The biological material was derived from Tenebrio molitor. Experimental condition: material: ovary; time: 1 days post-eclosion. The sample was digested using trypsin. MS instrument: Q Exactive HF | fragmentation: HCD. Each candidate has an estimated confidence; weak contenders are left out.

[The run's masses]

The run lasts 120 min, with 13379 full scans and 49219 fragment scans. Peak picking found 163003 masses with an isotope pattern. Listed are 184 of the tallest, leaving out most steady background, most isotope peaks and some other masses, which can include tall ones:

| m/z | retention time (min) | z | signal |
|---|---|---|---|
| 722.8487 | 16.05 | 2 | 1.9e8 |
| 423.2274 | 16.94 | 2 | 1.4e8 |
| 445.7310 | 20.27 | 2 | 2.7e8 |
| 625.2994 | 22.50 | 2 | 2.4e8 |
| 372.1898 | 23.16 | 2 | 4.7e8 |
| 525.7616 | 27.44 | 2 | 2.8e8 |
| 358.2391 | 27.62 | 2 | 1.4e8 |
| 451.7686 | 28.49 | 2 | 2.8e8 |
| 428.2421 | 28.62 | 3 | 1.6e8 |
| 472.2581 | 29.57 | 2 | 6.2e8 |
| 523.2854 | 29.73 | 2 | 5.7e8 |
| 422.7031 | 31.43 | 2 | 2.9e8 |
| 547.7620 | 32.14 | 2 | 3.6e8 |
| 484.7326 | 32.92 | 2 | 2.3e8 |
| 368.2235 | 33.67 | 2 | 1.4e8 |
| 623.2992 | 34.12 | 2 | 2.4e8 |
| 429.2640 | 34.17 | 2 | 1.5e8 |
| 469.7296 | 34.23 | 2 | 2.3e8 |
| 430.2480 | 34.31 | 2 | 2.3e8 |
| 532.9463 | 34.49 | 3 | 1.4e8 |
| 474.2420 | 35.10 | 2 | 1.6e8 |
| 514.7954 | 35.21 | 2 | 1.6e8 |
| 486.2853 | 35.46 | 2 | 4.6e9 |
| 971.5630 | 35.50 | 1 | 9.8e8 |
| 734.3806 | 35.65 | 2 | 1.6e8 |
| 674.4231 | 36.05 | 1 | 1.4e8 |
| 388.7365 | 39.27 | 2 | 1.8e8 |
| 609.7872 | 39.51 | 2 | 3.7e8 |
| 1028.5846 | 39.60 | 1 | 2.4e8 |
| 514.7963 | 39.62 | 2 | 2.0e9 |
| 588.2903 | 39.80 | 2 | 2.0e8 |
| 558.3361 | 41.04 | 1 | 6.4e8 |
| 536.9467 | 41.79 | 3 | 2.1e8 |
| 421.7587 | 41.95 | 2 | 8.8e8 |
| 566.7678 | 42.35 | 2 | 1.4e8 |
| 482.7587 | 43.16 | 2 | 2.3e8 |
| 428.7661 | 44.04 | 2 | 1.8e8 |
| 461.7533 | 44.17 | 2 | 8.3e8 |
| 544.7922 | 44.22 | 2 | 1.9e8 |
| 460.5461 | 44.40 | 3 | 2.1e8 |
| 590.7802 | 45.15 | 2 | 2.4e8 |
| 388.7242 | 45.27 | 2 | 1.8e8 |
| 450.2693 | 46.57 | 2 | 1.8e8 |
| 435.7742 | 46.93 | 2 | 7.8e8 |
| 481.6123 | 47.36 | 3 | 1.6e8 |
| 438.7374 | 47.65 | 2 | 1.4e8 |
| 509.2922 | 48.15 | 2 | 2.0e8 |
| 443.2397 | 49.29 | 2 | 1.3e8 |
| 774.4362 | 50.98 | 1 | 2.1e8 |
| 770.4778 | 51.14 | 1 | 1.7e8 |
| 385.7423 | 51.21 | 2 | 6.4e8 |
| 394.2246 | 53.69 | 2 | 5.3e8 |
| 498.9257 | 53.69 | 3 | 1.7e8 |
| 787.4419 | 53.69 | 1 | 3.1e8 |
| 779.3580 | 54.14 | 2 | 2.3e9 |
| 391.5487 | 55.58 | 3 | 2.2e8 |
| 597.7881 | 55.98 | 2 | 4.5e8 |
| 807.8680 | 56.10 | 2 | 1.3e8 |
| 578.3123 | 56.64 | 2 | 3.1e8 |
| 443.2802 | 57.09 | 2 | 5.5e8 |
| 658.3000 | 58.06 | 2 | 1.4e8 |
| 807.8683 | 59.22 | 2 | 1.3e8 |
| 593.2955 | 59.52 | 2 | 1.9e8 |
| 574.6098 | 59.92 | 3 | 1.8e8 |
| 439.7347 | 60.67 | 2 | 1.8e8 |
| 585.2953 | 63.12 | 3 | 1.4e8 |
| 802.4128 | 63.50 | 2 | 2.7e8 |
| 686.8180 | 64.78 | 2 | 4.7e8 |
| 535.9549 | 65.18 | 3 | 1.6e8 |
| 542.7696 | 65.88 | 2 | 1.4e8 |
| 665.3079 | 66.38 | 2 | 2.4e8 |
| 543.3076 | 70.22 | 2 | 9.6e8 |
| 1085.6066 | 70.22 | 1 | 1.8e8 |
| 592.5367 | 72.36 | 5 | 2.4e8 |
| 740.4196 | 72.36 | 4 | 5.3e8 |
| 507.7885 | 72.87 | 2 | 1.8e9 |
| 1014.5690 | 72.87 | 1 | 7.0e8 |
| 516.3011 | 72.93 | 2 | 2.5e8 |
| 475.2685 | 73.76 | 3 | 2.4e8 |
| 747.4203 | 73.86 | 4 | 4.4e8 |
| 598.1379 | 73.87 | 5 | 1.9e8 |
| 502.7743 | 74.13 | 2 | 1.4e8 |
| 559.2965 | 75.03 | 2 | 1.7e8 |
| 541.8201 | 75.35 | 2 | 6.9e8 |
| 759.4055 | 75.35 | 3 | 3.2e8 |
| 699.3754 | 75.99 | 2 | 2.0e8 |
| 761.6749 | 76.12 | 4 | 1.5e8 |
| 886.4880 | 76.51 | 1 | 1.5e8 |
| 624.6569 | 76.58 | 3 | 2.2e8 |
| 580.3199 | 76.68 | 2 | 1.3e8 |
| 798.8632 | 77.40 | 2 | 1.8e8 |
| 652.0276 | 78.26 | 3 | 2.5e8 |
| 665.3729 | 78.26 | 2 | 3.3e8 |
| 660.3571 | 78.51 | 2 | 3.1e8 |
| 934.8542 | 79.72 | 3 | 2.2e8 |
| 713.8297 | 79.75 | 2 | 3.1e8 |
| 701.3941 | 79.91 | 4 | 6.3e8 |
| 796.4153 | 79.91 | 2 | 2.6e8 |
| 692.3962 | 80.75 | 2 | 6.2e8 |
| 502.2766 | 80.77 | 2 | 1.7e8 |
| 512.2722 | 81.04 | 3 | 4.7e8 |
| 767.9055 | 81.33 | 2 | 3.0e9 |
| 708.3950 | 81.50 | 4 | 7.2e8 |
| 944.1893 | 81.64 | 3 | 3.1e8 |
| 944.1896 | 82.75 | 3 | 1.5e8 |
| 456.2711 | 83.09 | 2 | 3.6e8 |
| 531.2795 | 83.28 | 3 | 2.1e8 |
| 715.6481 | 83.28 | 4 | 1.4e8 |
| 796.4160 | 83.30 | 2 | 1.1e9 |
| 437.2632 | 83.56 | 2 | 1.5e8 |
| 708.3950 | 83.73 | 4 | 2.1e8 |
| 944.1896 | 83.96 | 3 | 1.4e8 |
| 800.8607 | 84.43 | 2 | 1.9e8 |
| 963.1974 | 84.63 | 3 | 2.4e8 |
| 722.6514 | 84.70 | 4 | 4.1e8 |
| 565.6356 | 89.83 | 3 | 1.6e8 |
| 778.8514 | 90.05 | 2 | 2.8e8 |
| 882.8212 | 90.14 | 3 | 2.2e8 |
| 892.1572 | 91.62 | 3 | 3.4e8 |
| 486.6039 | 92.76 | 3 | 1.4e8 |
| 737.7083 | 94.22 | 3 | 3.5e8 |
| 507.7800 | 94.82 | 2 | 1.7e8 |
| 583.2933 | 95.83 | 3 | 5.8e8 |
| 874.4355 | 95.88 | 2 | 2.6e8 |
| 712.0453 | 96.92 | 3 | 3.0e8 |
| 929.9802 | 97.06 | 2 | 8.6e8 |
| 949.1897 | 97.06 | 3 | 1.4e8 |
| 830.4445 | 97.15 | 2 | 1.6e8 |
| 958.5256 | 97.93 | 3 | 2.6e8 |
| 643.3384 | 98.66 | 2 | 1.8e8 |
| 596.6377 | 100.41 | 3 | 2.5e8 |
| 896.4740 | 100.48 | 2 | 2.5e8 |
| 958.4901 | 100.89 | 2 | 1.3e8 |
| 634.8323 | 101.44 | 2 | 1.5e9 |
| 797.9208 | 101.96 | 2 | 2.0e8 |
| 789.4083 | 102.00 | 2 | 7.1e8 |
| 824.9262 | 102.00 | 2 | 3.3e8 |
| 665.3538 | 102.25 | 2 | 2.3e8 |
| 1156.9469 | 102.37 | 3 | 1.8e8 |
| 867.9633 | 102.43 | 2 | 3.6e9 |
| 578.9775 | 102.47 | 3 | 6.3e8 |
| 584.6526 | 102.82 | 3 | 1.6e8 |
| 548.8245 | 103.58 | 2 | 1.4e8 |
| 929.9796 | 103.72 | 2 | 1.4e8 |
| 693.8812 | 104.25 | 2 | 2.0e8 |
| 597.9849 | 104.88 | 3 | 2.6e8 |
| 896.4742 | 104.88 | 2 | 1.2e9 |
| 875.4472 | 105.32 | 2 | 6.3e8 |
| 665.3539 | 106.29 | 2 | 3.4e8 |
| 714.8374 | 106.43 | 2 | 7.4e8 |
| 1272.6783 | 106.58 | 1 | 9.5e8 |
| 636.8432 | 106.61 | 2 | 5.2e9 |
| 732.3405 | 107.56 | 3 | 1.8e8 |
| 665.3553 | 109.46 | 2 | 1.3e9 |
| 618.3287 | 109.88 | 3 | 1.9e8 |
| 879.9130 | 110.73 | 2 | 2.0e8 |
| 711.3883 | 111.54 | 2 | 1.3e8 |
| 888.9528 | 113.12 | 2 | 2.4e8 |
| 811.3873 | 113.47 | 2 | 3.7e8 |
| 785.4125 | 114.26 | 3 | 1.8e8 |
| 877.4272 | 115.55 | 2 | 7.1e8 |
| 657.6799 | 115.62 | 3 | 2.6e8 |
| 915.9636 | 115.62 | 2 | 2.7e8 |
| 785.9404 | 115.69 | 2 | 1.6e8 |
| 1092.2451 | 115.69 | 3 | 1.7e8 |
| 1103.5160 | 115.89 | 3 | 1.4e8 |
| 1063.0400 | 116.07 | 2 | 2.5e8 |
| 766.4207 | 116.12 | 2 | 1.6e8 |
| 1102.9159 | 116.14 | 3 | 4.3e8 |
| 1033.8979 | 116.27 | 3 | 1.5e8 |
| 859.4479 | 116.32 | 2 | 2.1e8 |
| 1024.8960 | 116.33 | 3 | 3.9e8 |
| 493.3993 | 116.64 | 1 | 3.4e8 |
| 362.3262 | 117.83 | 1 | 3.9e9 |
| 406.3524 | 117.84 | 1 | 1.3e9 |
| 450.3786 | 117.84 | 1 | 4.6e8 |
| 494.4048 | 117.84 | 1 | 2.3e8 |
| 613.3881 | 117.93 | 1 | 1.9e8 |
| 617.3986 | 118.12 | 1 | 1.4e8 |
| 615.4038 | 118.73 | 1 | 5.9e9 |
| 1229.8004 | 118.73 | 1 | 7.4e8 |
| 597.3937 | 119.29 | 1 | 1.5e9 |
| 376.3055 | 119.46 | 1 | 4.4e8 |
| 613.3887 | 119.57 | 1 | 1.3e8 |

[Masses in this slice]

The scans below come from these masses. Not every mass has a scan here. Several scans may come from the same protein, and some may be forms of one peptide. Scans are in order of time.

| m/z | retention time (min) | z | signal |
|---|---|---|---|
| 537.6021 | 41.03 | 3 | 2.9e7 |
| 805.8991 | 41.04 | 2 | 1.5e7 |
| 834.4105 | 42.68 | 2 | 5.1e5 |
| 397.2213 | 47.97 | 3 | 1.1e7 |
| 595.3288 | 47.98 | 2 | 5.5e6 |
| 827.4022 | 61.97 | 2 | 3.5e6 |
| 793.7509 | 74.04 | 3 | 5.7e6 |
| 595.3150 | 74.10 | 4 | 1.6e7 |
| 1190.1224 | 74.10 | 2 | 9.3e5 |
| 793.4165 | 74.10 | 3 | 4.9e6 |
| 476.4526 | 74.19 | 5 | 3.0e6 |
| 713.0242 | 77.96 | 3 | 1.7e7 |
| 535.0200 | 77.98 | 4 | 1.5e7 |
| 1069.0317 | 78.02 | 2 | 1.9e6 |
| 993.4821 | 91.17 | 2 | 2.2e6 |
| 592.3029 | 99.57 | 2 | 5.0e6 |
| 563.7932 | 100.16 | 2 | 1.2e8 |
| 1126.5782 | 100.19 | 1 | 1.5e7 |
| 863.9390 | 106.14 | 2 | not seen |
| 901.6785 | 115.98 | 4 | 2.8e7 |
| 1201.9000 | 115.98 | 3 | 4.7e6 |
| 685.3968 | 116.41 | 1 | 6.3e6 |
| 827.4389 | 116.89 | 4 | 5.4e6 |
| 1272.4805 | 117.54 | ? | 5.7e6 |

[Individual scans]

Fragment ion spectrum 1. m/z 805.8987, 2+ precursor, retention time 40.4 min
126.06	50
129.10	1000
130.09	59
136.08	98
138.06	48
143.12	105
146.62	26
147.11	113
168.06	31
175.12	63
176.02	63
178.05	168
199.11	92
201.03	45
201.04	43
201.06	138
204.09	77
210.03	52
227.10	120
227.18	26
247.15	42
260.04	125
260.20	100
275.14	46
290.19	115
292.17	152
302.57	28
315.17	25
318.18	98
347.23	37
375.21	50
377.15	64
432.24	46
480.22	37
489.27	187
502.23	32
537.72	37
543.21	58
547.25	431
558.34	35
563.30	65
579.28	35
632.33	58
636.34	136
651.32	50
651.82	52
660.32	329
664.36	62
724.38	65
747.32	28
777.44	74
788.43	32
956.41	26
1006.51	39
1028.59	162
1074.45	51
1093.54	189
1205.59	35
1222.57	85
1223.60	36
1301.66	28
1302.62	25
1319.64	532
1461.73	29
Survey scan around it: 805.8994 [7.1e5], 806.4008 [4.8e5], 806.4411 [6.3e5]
Fragment ions:
129.10  y1-H2O
130.09  y1-NH3
136.08  immonium Y
147.11  y1
260.20  y2
275.14  b2-NH3
292.17  b2
347.23  y3
543.21  int PESND
563.30  y5
651.32  y12-H2O++
651.82  y12-H2O++ isotope
660.32  y12++
664.36  y6
724.38  y13++
777.44  y7
1006.51  y9
1093.54  y10
1222.57  y11
1302.62  y12-NH3
1319.64  y12
Proposed sequence: YKPESNDLTSESIK
Certainty: secure

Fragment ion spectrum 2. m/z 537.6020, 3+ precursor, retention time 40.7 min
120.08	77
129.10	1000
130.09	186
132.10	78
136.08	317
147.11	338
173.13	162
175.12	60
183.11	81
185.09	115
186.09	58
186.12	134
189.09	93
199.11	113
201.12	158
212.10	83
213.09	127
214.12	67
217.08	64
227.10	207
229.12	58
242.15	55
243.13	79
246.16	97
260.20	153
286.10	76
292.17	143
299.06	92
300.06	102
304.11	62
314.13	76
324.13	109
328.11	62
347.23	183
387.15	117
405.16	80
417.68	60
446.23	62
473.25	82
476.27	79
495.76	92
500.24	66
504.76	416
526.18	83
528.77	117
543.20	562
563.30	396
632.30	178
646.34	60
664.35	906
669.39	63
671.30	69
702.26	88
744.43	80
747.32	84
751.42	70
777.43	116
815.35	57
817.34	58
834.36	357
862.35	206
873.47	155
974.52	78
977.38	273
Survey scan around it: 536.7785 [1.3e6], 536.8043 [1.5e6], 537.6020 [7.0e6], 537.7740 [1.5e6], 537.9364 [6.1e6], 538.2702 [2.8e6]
The same neutral mass as scan 1, in a different charge state and at about the same time. Recurring here: scan 1's b2, y1, y2, y3, y5, y6 and y7.
Fragment ions:
129.10  y1-H2O
130.09  y1-NH3
136.08  immonium Y
147.11  y1
260.20  y2
286.10  int SES-H2O
292.17  b2
304.11  int SES
314.13  int PES
347.23  y3
405.16  int TSES
417.68  b7++
476.27  y4
543.20  int PESND
563.30  y5
646.34  y6-H2O
664.35  y6
777.43  y7
817.34  b7-NH3
834.36  b7
Proposed sequence: YKPESNDLTSESIK
Certainty: secure

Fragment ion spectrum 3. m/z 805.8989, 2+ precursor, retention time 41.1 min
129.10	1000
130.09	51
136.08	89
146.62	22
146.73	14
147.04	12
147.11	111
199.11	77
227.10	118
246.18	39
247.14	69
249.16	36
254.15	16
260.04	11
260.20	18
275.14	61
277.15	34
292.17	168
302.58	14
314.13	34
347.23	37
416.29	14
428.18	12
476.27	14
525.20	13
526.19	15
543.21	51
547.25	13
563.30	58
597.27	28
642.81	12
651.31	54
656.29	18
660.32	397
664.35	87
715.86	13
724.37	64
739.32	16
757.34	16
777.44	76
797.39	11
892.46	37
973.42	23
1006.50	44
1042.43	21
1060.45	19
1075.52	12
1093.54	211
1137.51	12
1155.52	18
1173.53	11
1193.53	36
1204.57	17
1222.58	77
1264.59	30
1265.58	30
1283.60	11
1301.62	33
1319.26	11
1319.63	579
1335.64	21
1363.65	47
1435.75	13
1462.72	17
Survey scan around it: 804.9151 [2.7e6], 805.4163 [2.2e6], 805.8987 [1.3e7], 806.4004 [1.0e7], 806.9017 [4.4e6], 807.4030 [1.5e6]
Same precursor as scan 1. Recurring here: scan 1's y6, y7, y9, y10, y11, y12, y12++ and y13++.
Fragment ions:
129.10  y1-H2O
130.09  y1-NH3
136.08  immonium Y
147.11  y1
199.11  int PE-CO
227.10  int PE
260.20  y2
275.14  b2-NH3
292.17  b2
314.13  int PES
347.23  y3
428.18  int PESN
476.27  y4
543.21  int PESND
563.30  y5
651.31  y12-H2O++
656.29  int PESNDL
660.32  y12++
664.35  y6
724.37  y13++
777.44  y7
797.39  precursor-NH3++
892.46  y8
1006.50  y9
1093.54  y10
1204.57  y11-H2O
1222.58  y11
1301.62  y12-H2O
1319.63  y12
Proposed sequence: YKPESNDLTSESIK
Certainty: secure
Further peaks fit a co-eluting peptide: IYVNSDRETDAVVK (2+, m/z 804.92): y2 246.18, b2 277.15, y4 416.29, b11 1264.59, b12 1363.65, b13 1462.72

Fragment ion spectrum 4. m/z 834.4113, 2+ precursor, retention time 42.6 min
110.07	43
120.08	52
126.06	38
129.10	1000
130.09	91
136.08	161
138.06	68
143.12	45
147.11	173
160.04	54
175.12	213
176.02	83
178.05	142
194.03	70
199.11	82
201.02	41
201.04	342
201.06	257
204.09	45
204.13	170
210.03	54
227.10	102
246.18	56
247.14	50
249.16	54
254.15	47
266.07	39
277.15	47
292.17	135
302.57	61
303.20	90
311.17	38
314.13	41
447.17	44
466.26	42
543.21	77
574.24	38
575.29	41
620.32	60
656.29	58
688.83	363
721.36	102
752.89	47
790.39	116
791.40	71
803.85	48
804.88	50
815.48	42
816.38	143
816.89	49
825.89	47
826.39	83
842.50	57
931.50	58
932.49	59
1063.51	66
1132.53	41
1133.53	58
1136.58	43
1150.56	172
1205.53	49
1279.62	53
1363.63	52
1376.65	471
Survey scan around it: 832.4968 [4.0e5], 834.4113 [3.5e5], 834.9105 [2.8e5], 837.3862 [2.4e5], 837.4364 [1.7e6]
Against scan 2, this peptide measures about 57.02 Da heavier. The peaks in common include that scan's b2 and y1. Shifted by that mass: that scan's y5 to 620.32, y6 to 721.36.
Fragment ions:
129.10  y1-H2O
130.09  y1-NH3
136.08  immonium Y
147.11  y1
292.17  b2
314.13  int PES
620.32  y5
656.29  int PESNDL
688.83  y12++
721.36  y6
752.89  y13++
825.89  precursor-NH3++
826.39  precursor-NH3++ isotope
1063.51  y9
1133.53  y10-NH3
1150.56  y10
1279.62  y11
1376.65  y12
Proposed sequence: YKPESNDLTSE[+57.0215]SIK
Certainty: favoured

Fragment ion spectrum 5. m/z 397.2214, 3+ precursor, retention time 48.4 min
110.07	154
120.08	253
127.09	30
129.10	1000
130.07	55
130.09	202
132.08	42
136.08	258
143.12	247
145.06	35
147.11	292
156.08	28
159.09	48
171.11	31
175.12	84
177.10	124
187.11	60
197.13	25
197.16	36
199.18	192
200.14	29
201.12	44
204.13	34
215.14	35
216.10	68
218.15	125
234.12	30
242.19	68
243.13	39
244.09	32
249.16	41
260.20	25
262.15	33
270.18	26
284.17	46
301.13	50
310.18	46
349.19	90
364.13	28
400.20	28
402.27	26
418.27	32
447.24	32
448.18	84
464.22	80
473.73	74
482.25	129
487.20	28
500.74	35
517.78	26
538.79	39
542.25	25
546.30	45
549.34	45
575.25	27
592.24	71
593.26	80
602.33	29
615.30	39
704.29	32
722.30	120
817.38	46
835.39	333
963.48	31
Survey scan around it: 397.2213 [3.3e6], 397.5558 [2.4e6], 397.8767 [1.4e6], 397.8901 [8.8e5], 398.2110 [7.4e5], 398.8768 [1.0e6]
Fragment ions:
129.10  y1-H2O
130.09  y1-NH3
147.11  y1
199.18  a2
200.14  y2-H2O
201.12  y2-NH3
218.15  y2
349.19  y3
464.22  y4
473.73  y8-NH3++
482.25  y8++
487.20  int LEED
538.79  y9++
575.25  y5-H2O
593.26  y5
704.29  y6-H2O
722.30  y6
817.38  y7-H2O
835.39  y7
963.48  y8
Proposed sequence: LIKLEEDMAK
Certainty: secure

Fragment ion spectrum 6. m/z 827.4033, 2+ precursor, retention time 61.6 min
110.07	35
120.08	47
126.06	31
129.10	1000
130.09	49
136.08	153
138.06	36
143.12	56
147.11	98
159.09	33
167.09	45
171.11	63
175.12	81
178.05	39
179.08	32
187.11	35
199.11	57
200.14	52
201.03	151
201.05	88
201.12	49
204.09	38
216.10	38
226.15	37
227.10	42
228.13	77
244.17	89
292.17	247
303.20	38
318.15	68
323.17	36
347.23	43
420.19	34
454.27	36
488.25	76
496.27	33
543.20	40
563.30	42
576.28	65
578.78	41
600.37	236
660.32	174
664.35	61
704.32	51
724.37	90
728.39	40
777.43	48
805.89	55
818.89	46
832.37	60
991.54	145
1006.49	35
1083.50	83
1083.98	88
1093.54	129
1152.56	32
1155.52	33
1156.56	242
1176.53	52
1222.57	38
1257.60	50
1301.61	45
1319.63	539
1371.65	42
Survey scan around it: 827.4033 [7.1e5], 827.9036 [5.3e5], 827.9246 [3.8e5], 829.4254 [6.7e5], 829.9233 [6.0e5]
Compared with scan 2, this peptide measures about 43.01 Da heavier. Recurring here: scan 2's y1, y3, y5, y6 and y7.
Fragment ions:
129.10  y1-H2O
130.09  y1-NH3
136.08  immonium Y
147.11  y1
179.08  a1
318.15  b2-NH3
347.23  y3
543.20  int PESND
563.30  y5
660.32  y12++
664.35  y6
724.37  y13++
777.43  y7
818.89  precursor-NH3++
1006.49  y9
1093.54  y10
1222.57  y11
1301.61  y12-H2O
1319.63  y12
Proposed sequence: [+43.0058]-YKPESNDLTSESIK
Certainty: probable

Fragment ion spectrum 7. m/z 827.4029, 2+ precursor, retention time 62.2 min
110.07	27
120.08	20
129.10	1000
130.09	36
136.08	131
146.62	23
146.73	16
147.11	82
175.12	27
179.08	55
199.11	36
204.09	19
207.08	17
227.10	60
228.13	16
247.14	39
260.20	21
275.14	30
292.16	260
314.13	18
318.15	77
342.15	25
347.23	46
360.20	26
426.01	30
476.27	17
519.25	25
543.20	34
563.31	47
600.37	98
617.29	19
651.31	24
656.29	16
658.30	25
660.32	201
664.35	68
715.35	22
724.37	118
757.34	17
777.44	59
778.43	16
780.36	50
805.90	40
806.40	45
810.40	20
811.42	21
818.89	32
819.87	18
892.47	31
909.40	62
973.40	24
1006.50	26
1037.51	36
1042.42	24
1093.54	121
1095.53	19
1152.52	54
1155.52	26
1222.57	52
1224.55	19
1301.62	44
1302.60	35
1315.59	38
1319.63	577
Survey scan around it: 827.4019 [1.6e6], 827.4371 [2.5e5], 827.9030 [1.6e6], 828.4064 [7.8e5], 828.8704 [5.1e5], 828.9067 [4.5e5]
Same precursor as scan 6. Recurring here: that scan's y6, y7, y9, y10, y11, y12, y12++ and y13++.
Fragment ions:
129.10  y1-H2O
130.09  y1-NH3
136.08  immonium Y
147.11  y1
179.08  a1
199.11  int PE-CO
207.08  b1
227.10  int PE
260.20  y2
314.13  int PES
318.15  b2-NH3
347.23  y3
476.27  y4
543.20  int PESND
563.31  y5
651.31  y12-H2O++
656.29  int PESNDL
660.32  y12++
664.35  y6
715.35  y13-H2O++
724.37  y13++
777.44  y7
818.89  precursor-NH3++
892.47  y8
1006.50  y9
1093.54  y10
1222.57  y11
1301.62  y12-H2O
1302.60  y12-NH3
1319.63  y12
Proposed sequence: [+43.0058]-YKPESNDLTSESIK
Certainty: probable

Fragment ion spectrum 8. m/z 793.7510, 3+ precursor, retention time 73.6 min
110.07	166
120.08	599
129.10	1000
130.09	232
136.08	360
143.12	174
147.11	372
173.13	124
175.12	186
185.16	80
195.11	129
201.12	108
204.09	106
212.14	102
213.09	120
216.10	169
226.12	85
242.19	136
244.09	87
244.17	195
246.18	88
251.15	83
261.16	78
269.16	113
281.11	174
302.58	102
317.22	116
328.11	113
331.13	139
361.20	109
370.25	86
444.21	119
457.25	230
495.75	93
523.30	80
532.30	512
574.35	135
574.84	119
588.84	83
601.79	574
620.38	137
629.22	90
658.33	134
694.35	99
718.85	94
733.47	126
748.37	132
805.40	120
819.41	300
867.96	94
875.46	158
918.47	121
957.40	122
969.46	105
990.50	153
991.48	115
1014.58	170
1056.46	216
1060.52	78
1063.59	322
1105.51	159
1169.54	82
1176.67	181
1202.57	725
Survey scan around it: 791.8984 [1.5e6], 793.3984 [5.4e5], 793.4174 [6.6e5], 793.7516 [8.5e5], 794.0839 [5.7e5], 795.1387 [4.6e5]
Fragment ions:
110.07  immonium H
129.10  y1-H2O
130.09  y1-NH3
147.11  y1
173.13  int LS-CO
201.12  int LS
213.09  int PD
216.10  int SQ
242.19  b2
244.09  int QD
246.18  y2
251.15  int HL
317.22  y3
328.11  int PDD
331.13  int SQD
370.25  b3
444.21  int LSQD
495.75  y8++
523.30  b9-H2O++
532.30  b9++
574.35  y5
588.84  b10++
601.79  y10++
620.38  b5
629.22  int PDDWD
658.33  y11++
733.47  b6
875.46  y7
990.50  y8
1060.52  y18-NH3++
1063.59  b9
1105.51  y9
1176.67  b10
1202.57  y10
Proposed sequence: LKQHLLSQDLPDDWDKEAVK as its M+1 isotope
Certainty: secure

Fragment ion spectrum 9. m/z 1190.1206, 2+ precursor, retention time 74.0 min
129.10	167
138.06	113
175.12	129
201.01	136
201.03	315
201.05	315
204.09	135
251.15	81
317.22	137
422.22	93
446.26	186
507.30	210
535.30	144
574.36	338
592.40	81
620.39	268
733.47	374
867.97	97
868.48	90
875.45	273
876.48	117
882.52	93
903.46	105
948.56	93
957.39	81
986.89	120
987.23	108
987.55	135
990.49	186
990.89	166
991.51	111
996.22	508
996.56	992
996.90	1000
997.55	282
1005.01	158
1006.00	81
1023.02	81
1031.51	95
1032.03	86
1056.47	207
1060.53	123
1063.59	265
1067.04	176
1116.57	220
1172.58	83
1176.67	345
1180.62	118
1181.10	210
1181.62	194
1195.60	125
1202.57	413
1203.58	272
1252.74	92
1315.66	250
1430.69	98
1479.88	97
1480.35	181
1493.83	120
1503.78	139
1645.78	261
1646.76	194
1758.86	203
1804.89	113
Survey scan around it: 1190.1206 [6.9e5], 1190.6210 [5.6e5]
Fragment ions:
129.10  y1-H2O
251.15  int HL
317.22  y3
446.26  y4
507.30  b4
574.36  y5
592.40  a5
620.39  b5
733.47  b6
875.45  y7
948.56  b8
990.49  y8
1005.01  y17++
1023.02  b17-NH3++
1031.51  b17++
1060.53  y18-NH3++
1063.59  b9
1067.04  b18++
1116.57  b19++
1176.67  b10
1180.62  precursor-H2O++
1181.10  precursor-NH3++
1202.57  y10
1315.66  y11
1430.69  y12
1503.78  b13
1645.78  y14
1758.86  y15
1804.89  b15
Proposed sequence: LKQHLLSQDLPDDWDKEAVK as its M+1 isotope
Certainty: secure

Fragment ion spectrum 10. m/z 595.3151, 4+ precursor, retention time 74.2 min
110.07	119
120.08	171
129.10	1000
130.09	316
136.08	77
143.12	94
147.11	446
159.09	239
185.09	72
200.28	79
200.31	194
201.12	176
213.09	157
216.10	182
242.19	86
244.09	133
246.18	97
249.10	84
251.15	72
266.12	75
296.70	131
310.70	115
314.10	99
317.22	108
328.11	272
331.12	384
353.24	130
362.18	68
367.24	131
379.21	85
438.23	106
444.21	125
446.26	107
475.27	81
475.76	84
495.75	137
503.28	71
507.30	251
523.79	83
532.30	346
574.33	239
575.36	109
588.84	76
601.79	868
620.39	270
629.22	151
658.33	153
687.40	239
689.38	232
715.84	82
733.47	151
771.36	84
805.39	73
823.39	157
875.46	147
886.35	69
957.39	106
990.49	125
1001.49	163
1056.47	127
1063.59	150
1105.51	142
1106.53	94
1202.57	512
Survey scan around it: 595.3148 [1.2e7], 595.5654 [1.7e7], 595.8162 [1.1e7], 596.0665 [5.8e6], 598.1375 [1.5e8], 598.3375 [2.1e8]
Fragment ions:
110.07  immonium H
129.10  y1-H2O
130.09  y1-NH3
147.11  y1
159.09  immonium W
185.09  int PD-CO
201.12  int LS
213.09  int PD
216.10  int SQ
242.19  b2
244.09  int QD
246.18  y2
251.15  int HL
266.12  int QH
310.70  b5++
317.22  y3
328.11  int PDD
331.12  int SQD
367.24  b6++
379.21  int QHL
438.23  y7++
444.21  int LSQD
446.26  y4
495.75  y8++
507.30  b4
523.79  b9-NH3++
532.30  b9++
588.84  b10++
601.79  y10++
620.39  b5
629.22  int PDDWD
658.33  y11++
689.38  y6
715.84  y12++
733.47  b6
771.36  y13-NH3++
823.39  y14++
875.46  y7
990.49  y8
1063.59  b9
1105.51  y9
1202.57  y10
Proposed sequence: LKQHLLSQDLPDDWDKEAVK
Certainty: secure

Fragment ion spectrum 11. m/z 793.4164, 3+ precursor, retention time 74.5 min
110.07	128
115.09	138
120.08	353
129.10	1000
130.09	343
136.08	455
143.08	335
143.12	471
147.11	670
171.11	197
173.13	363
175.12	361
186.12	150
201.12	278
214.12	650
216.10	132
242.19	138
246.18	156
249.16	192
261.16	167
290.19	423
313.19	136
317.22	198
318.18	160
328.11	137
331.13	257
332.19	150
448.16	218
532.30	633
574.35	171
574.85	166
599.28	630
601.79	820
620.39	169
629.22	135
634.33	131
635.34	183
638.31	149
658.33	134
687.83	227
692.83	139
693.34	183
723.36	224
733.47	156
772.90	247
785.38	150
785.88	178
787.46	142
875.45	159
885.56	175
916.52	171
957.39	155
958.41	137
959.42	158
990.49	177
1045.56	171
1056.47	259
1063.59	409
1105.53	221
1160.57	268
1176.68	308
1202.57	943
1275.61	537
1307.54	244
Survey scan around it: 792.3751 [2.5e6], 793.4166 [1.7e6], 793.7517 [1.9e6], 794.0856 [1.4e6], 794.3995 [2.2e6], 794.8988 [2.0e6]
Same neutral mass as scan 10, in a different charge state and at about the same time. Recurring here: scan 10's y2, y3, y7, y8, y9, y10, y10++ and y11++.
Fragment ions:
110.07  immonium H
129.10  y1-H2O
130.09  y1-NH3
147.11  y1
242.19  b2
246.18  y2
317.22  y3
328.11  int PDD
331.13  int SQD
532.30  b9++
574.35  y5
601.79  y10++
620.39  b5
629.22  int PDDWD
658.33  y11++
733.47  b6
875.45  y7
990.49  y8
1045.56  b9-H2O
1063.59  b9
1105.53  y9
1176.68  b10
1202.57  y10
Proposed sequence: LKQHLLSQDLPDDWDKEAVK
Certainty: secure

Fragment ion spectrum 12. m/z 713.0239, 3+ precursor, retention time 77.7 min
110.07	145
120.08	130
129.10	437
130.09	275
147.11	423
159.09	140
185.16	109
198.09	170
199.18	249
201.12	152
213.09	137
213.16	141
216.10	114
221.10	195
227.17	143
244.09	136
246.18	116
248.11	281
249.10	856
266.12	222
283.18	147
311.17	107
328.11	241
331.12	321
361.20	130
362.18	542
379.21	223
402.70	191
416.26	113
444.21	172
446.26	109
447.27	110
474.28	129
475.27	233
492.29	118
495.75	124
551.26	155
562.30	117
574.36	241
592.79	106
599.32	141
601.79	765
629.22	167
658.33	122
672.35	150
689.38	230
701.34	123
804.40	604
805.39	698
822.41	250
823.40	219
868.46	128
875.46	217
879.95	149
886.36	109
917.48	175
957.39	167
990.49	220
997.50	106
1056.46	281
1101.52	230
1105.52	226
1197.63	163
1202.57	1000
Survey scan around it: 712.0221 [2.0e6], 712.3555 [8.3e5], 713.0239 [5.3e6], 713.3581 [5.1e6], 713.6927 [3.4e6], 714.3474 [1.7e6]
Compared with scan 11, this peptide measures about 241.18 Da lighter. Recurring here: scan 11's y2, y5, y7, y8, y9, y10, y10++ and y11++. Moved by the same mass: that scan's b5 to 379.21 (b3 here), b6 to 492.29 (b4 here), b9 to 822.41 (b7 here).
Fragment ions:
110.07  immonium H
129.10  y1-H2O
130.09  y1-NH3
147.11  y1
159.09  immonium W
198.09  int SQ-H2O
199.18  int LL-CO
201.12  int LS
213.09  int PD
216.10  int SQ
227.17  int LL
244.09  int QD
246.18  y2
248.11  b2-H2O
249.10  b2-NH3
266.12  b2
328.11  int PDD
331.12  int SQD
361.20  b3-H2O
362.18  b3-NH3
379.21  b3
402.70  b7-H2O++
444.21  int LSQD
446.26  y4
474.28  b4-H2O
475.27  b4-NH3
492.29  b4
495.75  y8++
562.30  b5-NH3
574.36  y5
592.79  y10-H2O++
601.79  y10++
629.22  int PDDWD
658.33  y11++
672.35  y6-NH3
689.38  y6
804.40  b7-H2O
805.39  b7-NH3
822.41  b7
875.46  y7
917.48  b8-H2O
990.49  y8
1105.52  y9
1202.57  y10
Proposed sequence: QHLLSQDLPDDWDKEAVK
Certainty: secure

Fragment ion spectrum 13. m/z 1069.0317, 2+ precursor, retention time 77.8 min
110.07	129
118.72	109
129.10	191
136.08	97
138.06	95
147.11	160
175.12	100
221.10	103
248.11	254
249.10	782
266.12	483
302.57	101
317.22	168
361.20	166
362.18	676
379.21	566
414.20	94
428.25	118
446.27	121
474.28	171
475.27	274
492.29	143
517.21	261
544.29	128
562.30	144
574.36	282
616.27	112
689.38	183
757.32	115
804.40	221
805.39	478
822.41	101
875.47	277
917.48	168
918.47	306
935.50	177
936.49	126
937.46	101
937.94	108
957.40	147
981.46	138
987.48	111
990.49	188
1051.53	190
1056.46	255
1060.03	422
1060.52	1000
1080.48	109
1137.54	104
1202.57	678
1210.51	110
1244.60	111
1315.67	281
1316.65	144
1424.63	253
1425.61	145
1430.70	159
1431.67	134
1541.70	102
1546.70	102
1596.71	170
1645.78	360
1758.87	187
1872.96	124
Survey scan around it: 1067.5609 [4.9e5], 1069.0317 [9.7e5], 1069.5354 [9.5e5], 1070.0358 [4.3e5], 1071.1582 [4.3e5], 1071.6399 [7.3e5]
The same neutral mass as scan 12, in a different charge state and at about the same time. Shared peaks include that scan's b7, y1, y4, y5, y6, y7, y8 and y10.
Fragment ions:
110.07  immonium H
129.10  y1-H2O
147.11  y1
248.11  b2-H2O
249.10  b2-NH3
266.12  b2
317.22  y3
361.20  b3-H2O
362.18  b3-NH3
379.21  b3
428.25  y4-H2O
446.27  y4
474.28  b4-H2O
475.27  b4-NH3
492.29  b4
562.30  b5-NH3
574.36  y5
689.38  y6
757.32  int PDDWDK
804.40  b7-H2O
805.39  b7-NH3
822.41  b7
875.47  y7
917.48  b8-H2O
918.47  b8-NH3
935.50  b8
936.49  y16++
937.94  b16-NH3++
987.48  b17-NH3++
990.49  y8
1060.03  precursor-H2O++
1060.52  precursor-NH3++
1202.57  y10
1244.60  b11-H2O
1315.67  y11
1430.70  y12
1431.67  b12-NH3
1541.70  y13-NH3
1546.70  b13-NH3
1645.78  y14
1758.87  y15
Proposed sequence: QHLLSQDLPDDWDKEAVK
Certainty: secure

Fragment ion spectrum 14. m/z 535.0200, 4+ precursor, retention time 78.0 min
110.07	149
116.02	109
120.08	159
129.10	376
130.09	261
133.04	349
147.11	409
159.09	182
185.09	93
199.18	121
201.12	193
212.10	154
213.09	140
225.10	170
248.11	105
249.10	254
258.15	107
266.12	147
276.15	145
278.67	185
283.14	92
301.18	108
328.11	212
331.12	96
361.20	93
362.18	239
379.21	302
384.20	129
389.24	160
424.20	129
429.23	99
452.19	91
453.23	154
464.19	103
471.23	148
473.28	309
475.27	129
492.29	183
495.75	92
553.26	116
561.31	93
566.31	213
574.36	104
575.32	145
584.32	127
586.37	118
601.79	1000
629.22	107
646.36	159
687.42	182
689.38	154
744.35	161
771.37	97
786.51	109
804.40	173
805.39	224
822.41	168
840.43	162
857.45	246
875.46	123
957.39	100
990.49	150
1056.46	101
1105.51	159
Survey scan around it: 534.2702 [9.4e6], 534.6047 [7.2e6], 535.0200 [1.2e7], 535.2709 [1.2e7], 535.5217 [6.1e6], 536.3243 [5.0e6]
The same neutral mass as scan 12, in a different charge state and at about the same time. The peaks in common include scan 12's y1, y5, y6, y7, y8, y8++, y9 and y10++.
Fragment ions:
110.07  immonium H
129.10  y1-H2O
130.09  y1-NH3
147.11  y1
159.09  immonium W
185.09  int PD-CO
201.12  int LS
213.09  int PD
248.11  b2-H2O
249.10  b2-NH3
266.12  b2
328.11  int PDD
331.12  int SQD
361.20  b3-H2O
362.18  b3-NH3
379.21  b3
475.27  b4-NH3
492.29  b4
495.75  y8++
553.26  y9++
561.31  b5-H2O
574.36  y5
601.79  y10++
629.22  int PDDWD
689.38  y6
771.37  y13-NH3++
804.40  b7-H2O
805.39  b7-NH3
822.41  b7
857.45  y7-H2O
875.46  y7
990.49  y8
1105.51  y9
Proposed sequence: QHLLSQDLPDDWDKEAVK
Certainty: secure

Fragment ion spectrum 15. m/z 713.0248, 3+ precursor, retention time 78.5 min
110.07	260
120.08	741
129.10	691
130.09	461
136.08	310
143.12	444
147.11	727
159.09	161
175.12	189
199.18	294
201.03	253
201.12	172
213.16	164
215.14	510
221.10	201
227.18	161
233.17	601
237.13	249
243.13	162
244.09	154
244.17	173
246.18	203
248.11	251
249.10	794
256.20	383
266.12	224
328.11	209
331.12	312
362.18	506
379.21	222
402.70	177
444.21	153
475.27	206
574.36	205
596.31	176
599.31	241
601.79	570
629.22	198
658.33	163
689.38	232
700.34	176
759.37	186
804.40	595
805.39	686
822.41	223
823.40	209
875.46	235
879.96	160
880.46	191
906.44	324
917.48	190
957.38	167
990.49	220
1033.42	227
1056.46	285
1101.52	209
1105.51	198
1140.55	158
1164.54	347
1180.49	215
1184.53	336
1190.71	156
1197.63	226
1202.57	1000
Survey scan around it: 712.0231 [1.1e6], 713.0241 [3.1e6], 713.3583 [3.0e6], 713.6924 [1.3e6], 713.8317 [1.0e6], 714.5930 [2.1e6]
Same neutral mass as scan 14, at another charge. Recurring here: scan 14's b7, y1, y5, y6, y7, y8, y9 and y10++.
Fragment ions:
110.07  immonium H
129.10  y1-H2O
130.09  y1-NH3
147.11  y1
159.09  immonium W
199.18  int LL-CO
201.12  int LS
227.18  int LL
244.09  int QD
246.18  y2
248.11  b2-H2O
249.10  b2-NH3
266.12  b2
328.11  int PDD
331.12  int SQD
362.18  b3-NH3
379.21  b3
402.70  b7-H2O++
444.21  int LSQD
475.27  b4-NH3
574.36  y5
601.79  y10++
629.22  int PDDWD
658.33  y11++
689.38  y6
804.40  b7-H2O
805.39  b7-NH3
822.41  b7
875.46  y7
917.48  b8-H2O
990.49  y8
1105.51  y9
1202.57  y10
Proposed sequence: QHLLSQDLPDDWDKEAVK
Certainty: secure

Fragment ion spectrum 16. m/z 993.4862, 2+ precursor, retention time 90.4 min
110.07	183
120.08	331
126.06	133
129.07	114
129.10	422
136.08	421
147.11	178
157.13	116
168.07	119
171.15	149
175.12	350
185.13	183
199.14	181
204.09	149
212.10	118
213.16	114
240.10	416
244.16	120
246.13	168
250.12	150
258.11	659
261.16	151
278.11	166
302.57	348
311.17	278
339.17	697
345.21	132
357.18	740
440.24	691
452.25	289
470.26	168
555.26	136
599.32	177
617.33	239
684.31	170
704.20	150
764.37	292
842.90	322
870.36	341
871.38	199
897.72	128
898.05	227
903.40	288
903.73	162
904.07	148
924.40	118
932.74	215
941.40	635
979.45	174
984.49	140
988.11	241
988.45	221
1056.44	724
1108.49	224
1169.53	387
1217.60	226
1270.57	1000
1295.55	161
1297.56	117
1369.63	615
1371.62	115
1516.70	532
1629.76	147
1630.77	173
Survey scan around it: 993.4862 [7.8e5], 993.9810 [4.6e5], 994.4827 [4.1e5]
Fragment ions:
110.07  immonium H
120.08  immonium F
129.07  int AG
175.12  y1
213.16  int VL
240.10  b2-H2O
258.11  b2
261.16  int LF
339.17  b3-H2O
357.18  b3
440.24  y3
452.25  b4-H2O
470.26  b4
555.26  y4
599.32  b5-H2O
617.33  b5
684.31  y5
870.36  y7
941.40  y8
984.49  precursor-H2O++
1056.44  y9
1169.53  y10
1270.57  y11
1369.63  y12
1516.70  y13
1629.76  y14
1630.77  y14 isotope
Proposed sequence: EQVLFVTIDAGEEDHQR
Certainty: secure

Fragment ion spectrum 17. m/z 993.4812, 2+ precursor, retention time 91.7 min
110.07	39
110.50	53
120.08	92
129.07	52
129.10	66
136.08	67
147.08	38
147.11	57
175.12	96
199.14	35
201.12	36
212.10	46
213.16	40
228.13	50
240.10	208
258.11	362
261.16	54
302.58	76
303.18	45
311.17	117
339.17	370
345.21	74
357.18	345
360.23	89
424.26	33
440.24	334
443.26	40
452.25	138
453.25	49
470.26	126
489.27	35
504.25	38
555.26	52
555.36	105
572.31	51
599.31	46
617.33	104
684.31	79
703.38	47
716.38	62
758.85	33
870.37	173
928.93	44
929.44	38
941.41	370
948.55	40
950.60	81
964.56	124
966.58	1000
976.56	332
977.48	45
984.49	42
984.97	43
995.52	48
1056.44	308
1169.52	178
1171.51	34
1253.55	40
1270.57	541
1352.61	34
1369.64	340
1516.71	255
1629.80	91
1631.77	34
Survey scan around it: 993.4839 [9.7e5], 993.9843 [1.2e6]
Same precursor as scan 16. Recurring here: that scan's y7, y8, y9, y10, y11, y12, y13 and y14.
Fragment ions:
110.07  immonium H
120.08  immonium F
129.07  int AG
175.12  y1
201.12  int VT
213.16  int VL
228.13  int QV
240.10  b2-H2O
258.11  b2
261.16  int LF
303.18  y2
339.17  b3-H2O
357.18  b3
360.23  int VLF
440.24  y3
452.25  b4-H2O
470.26  b4
555.26  y4
599.31  b5-H2O
617.33  b5
684.31  y5
758.85  y13++
870.37  y7
941.41  y8
984.97  precursor-NH3++
1056.44  y9
1169.52  y10
1270.57  y11
1352.61  y12-NH3
1369.64  y12
1516.71  y13
1629.80  y14
Proposed sequence: EQVLFVTIDAGEEDHQR
Certainty: secure

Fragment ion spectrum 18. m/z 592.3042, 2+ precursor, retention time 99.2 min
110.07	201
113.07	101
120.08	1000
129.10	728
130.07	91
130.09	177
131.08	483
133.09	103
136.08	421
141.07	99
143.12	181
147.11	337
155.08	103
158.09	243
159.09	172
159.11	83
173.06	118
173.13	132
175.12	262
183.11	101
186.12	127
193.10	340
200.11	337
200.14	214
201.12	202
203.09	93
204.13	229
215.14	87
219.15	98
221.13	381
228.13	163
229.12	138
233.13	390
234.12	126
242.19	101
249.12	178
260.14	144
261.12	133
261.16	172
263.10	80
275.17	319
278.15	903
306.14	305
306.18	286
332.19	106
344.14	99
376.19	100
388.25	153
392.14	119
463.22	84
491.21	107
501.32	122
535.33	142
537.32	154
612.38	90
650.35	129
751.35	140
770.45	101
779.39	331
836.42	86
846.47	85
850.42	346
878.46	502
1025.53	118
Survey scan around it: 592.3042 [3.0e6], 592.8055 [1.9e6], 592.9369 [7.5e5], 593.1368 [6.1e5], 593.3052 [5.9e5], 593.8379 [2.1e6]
Fragment ions:
120.08  immonium F
129.10  y1-H2O
130.09  y1-NH3
131.08  a1
147.11  y1
186.12  y2-H2O
204.13  y2
275.17  y3
278.15  a2
306.14  b2
344.14  int VED
376.19  int FVE
388.25  y4
392.14  int EDF
491.21  int FVED
535.33  y5
650.35  y6
779.39  y7
878.46  y8
1025.53  y9
Proposed sequence: [+57.0215]-TFVEDFLAGK
Certainty: favoured

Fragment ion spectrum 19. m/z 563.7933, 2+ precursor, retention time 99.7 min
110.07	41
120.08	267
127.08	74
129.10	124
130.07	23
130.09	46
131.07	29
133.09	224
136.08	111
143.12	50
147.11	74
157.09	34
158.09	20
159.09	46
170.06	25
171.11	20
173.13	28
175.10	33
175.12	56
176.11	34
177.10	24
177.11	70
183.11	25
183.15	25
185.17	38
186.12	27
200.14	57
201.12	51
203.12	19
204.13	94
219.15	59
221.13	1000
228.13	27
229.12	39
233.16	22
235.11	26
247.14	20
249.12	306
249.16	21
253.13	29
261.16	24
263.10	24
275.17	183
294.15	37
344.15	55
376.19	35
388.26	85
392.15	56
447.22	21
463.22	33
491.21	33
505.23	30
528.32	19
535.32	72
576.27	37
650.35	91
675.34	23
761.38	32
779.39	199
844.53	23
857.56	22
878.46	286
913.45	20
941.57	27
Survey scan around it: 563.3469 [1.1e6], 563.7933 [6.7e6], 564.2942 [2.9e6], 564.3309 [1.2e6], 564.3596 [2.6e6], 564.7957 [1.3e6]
Fragment ions:
120.08  immonium F
129.10  y1-H2O
130.09  y1-NH3
147.11  y1
186.12  y2-H2O
201.12  int VE-CO
204.13  y2
219.15  int FV-CO
221.13  a2
229.12  int VE
233.16  int FL-CO
247.14  int FV
249.12  b2
261.16  int FL
263.10  int DF
275.17  y3
344.15  int VED
376.19  int FVE
388.26  y4
392.15  int EDF
491.21  int FVED
505.23  int EDFL
535.32  y5
650.35  y6
761.38  y7-H2O
779.39  y7
878.46  y8
Proposed sequence: TFVEDFLAGK
Certainty: secure

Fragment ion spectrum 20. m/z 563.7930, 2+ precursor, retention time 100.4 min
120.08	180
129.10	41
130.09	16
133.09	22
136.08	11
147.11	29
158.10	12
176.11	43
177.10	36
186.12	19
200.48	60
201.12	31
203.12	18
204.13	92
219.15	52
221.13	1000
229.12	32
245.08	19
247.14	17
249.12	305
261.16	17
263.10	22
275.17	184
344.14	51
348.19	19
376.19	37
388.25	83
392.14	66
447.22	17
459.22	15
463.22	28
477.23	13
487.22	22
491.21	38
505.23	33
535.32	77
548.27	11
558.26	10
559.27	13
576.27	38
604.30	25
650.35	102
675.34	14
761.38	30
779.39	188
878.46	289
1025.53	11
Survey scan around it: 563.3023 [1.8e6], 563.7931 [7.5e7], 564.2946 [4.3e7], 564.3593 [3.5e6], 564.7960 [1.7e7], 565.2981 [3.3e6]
The same precursor as scan 19. Shared peaks include that scan's y1, y2, y3, y4, y5, y6, y7 and y8.
Fragment ions:
120.08  immonium F
129.10  y1-H2O
130.09  y1-NH3
147.11  y1
186.12  y2-H2O
201.12  int VE-CO
204.13  y2
219.15  int FV-CO
221.13  a2
229.12  int VE
245.08  int ED
247.14  int FV
249.12  b2
261.16  int FL
263.10  int DF
275.17  y3
344.14  int VED
348.19  b3
376.19  int FVE
388.25  y4
392.14  int EDF
447.22  int DFLA
459.22  b4-H2O
477.23  b4
491.21  int FVED
505.23  int EDFL
535.32  y5
650.35  y6
761.38  y7-H2O
779.39  y7
878.46  y8
1025.53  y9
Proposed sequence: TFVEDFLAGK
Certainty: secure

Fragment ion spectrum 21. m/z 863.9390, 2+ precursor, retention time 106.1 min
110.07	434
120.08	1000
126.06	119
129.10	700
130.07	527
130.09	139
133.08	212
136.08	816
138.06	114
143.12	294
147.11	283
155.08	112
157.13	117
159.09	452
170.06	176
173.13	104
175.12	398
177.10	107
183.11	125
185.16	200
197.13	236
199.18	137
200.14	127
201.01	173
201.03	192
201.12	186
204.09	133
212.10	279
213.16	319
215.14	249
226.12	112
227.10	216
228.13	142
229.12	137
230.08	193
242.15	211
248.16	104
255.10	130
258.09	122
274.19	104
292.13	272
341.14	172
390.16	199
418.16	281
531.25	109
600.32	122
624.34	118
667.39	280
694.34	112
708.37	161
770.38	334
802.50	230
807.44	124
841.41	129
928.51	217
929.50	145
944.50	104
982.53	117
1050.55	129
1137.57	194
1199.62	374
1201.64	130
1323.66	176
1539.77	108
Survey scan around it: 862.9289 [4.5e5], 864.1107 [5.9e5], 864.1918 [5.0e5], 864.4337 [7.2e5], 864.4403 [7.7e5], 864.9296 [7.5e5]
Fragment ions:
120.08  immonium F
129.10  y1-H2O
130.09  y1-NH3
147.11  y1
185.16  a2
213.16  b2
694.34  y6
Proposed sequence: VLVASNFDSVVFDADK as its M+1 isotope
Certainty: outside chance

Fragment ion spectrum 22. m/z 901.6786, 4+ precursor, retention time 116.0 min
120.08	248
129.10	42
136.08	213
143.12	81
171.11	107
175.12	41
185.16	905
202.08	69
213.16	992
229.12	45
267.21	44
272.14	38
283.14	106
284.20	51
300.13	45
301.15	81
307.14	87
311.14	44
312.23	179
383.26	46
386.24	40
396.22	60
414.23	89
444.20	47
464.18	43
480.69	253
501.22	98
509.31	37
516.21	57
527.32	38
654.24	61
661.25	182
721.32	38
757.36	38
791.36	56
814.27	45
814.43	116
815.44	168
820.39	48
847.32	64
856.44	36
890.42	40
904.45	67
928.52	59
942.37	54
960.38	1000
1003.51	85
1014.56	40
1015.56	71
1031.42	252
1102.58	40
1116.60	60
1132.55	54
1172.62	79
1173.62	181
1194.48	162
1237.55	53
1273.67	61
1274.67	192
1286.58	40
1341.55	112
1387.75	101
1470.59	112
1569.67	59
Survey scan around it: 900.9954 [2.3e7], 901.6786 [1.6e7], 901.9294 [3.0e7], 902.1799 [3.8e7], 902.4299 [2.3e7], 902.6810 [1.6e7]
Fragment ions:
120.08  immonium F
129.10  y1-H2O
136.08  immonium Y
143.12  int VA-CO
171.11  int VA
185.16  a2
202.08  int SN
213.16  b2
229.12  int VE
272.14  int P[+15.9949]W-CO
284.20  int LVA
300.13  int P[+15.9949]W
307.14  y2
311.14  int FY
312.23  b3
383.26  b4
444.20  y3
464.18  int SNFD
480.69  y7++
501.22  y4
516.21  y8++
654.24  int P[+15.9949]WC[+57.0215]GH
661.25  y5
814.27  int P[+15.9949]WC[+57.0215]GHC[+57.0215]
960.38  y7
1031.42  y8
1194.48  y9
1286.58  y21++
1341.55  y10
1470.59  y11
1569.67  y12
Proposed sequence: VLVASNFDSVVFDADKDVLVEFYAP[+15.9949]WC[+57.0215]GHC[+57.0215]K
Certainty: favoured

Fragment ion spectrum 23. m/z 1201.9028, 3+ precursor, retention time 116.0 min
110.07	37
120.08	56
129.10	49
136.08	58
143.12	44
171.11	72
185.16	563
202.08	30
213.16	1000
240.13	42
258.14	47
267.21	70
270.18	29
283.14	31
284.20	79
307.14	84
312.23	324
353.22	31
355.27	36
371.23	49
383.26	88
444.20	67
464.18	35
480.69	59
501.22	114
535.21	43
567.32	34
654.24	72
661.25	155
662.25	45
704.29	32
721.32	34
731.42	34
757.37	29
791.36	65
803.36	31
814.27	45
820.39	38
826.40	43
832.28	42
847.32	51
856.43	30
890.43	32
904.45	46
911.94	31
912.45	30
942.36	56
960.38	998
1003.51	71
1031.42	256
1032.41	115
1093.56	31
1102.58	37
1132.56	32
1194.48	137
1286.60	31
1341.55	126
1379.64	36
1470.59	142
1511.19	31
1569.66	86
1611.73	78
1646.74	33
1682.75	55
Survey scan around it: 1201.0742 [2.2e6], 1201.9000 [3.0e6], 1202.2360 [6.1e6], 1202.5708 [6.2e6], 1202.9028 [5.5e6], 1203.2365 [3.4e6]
Fragment ions:
110.07  immonium H
120.08  immonium F
129.10  y1-H2O
136.08  immonium Y
143.12  int VA-CO
171.11  int VA
185.16  a2
202.08  int SN
213.16  b2
240.13  int VAS-H2O
258.14  int VAS
284.20  int LVA
307.14  y2
312.23  b3
355.27  a4
371.23  int LVAS
383.26  b4
444.20  y3
464.18  int SNFD
480.69  y7++
501.22  y4
567.32  b6-NH3
654.24  int P[+15.9949]WC[+57.0215]GH
661.25  y5
814.27  int P[+15.9949]WC[+57.0215]GHC[+57.0215]
911.94  b17++
960.38  y7
1031.42  y8
1194.48  y9
1341.55  y10
1379.64  y23++
1470.59  y11
1569.66  y12
1646.74  y28++
1682.75  y13
Proposed sequence: VLVASNFDSVVFDADKDVLVEFYAP[+15.9949]WC[+57.0215]GHC[+57.0215]K
Certainty: favoured

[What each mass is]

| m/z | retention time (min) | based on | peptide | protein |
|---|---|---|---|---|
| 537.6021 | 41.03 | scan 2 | YKPESNDLTSESIK | Protein disulfide-isomerase (A0A8J6HC11) |
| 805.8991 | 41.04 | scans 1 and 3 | YKPESNDLTSESIK | Protein disulfide-isomerase (A0A8J6HC11) |
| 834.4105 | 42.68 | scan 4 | YKPESNDLTSE[+57.0215]SIK (uncertain) | Protein disulfide-isomerase (A0A8J6HC11), if the peptide is right |
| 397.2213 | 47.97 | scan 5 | LIKLEEDMAK | Protein disulfide-isomerase (A0A8J6HC11) |
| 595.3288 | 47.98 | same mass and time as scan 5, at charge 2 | LIKLEEDMAK | Protein disulfide-isomerase (A0A8J6HC11) |
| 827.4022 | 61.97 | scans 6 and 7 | [+43.0058]-YKPESNDLTSESIK | Protein disulfide-isomerase (A0A8J6HC11) |
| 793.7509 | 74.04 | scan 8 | LKQHLLSQDLPDDWDKEAVK as its M+1 isotope | Protein disulfide-isomerase (A0A8J6HC11) |
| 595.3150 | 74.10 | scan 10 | LKQHLLSQDLPDDWDKEAVK | Protein disulfide-isomerase (A0A8J6HC11) |
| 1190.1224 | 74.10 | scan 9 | LKQHLLSQDLPDDWDKEAVK as its M+1 isotope | Protein disulfide-isomerase (A0A8J6HC11) |
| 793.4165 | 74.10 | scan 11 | LKQHLLSQDLPDDWDKEAVK | Protein disulfide-isomerase (A0A8J6HC11) |
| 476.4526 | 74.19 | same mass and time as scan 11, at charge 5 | LKQHLLSQDLPDDWDKEAVK | Protein disulfide-isomerase (A0A8J6HC11) |
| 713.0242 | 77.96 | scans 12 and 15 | QHLLSQDLPDDWDKEAVK | Protein disulfide-isomerase (A0A8J6HC11) |
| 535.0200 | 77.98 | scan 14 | QHLLSQDLPDDWDKEAVK | Protein disulfide-isomerase (A0A8J6HC11) |
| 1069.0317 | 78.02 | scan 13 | QHLLSQDLPDDWDKEAVK | Protein disulfide-isomerase (A0A8J6HC11) |
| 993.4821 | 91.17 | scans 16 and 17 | EQVLFVTIDAGEEDHQR | Protein disulfide-isomerase (A0A8J6HC11) |
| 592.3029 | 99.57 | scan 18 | [+57.0215]-TFVEDFLAGK (uncertain) | Protein disulfide-isomerase (A0A8J6HC11), if the peptide is right |
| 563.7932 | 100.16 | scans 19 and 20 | TFVEDFLAGK | Protein disulfide-isomerase (A0A8J6HC11) |
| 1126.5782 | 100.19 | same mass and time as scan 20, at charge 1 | TFVEDFLAGK | Protein disulfide-isomerase (A0A8J6HC11) |
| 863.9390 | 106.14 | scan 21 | VLVASNFDSVVFDADK as its M+1 isotope (only a guess) | Protein disulfide-isomerase (A0A8J6HC11), if the peptide is right |
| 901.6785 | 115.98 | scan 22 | VLVASNFDSVVFDADKDVLVEFYAP[+15.9949]WC[+57.0215]GHC[+57.0215]K (uncertain) | Protein disulfide-isomerase (A0A8J6HC11), if the peptide is right |
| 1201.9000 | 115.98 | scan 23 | VLVASNFDSVVFDADKDVLVEFYAP[+15.9949]WC[+57.0215]GHC[+57.0215]K (uncertain) | Protein disulfide-isomerase (A0A8J6HC11), if the peptide is right |
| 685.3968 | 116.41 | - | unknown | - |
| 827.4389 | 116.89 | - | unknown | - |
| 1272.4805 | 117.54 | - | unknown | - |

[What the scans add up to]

- Scans 1, 2, 3, 5, 6, 7, 8, 9, 10, 11, 12, 13, 14, 15, 16, 17, 19 and 20: 6 peptides of Protein disulfide-isomerase (GEV33_011482, A0A8J6HC11). These scans cover residues 284-300 and 317-370 of its 498 residues. Scans 4, 18, 21, 22 and 23 may belong here too.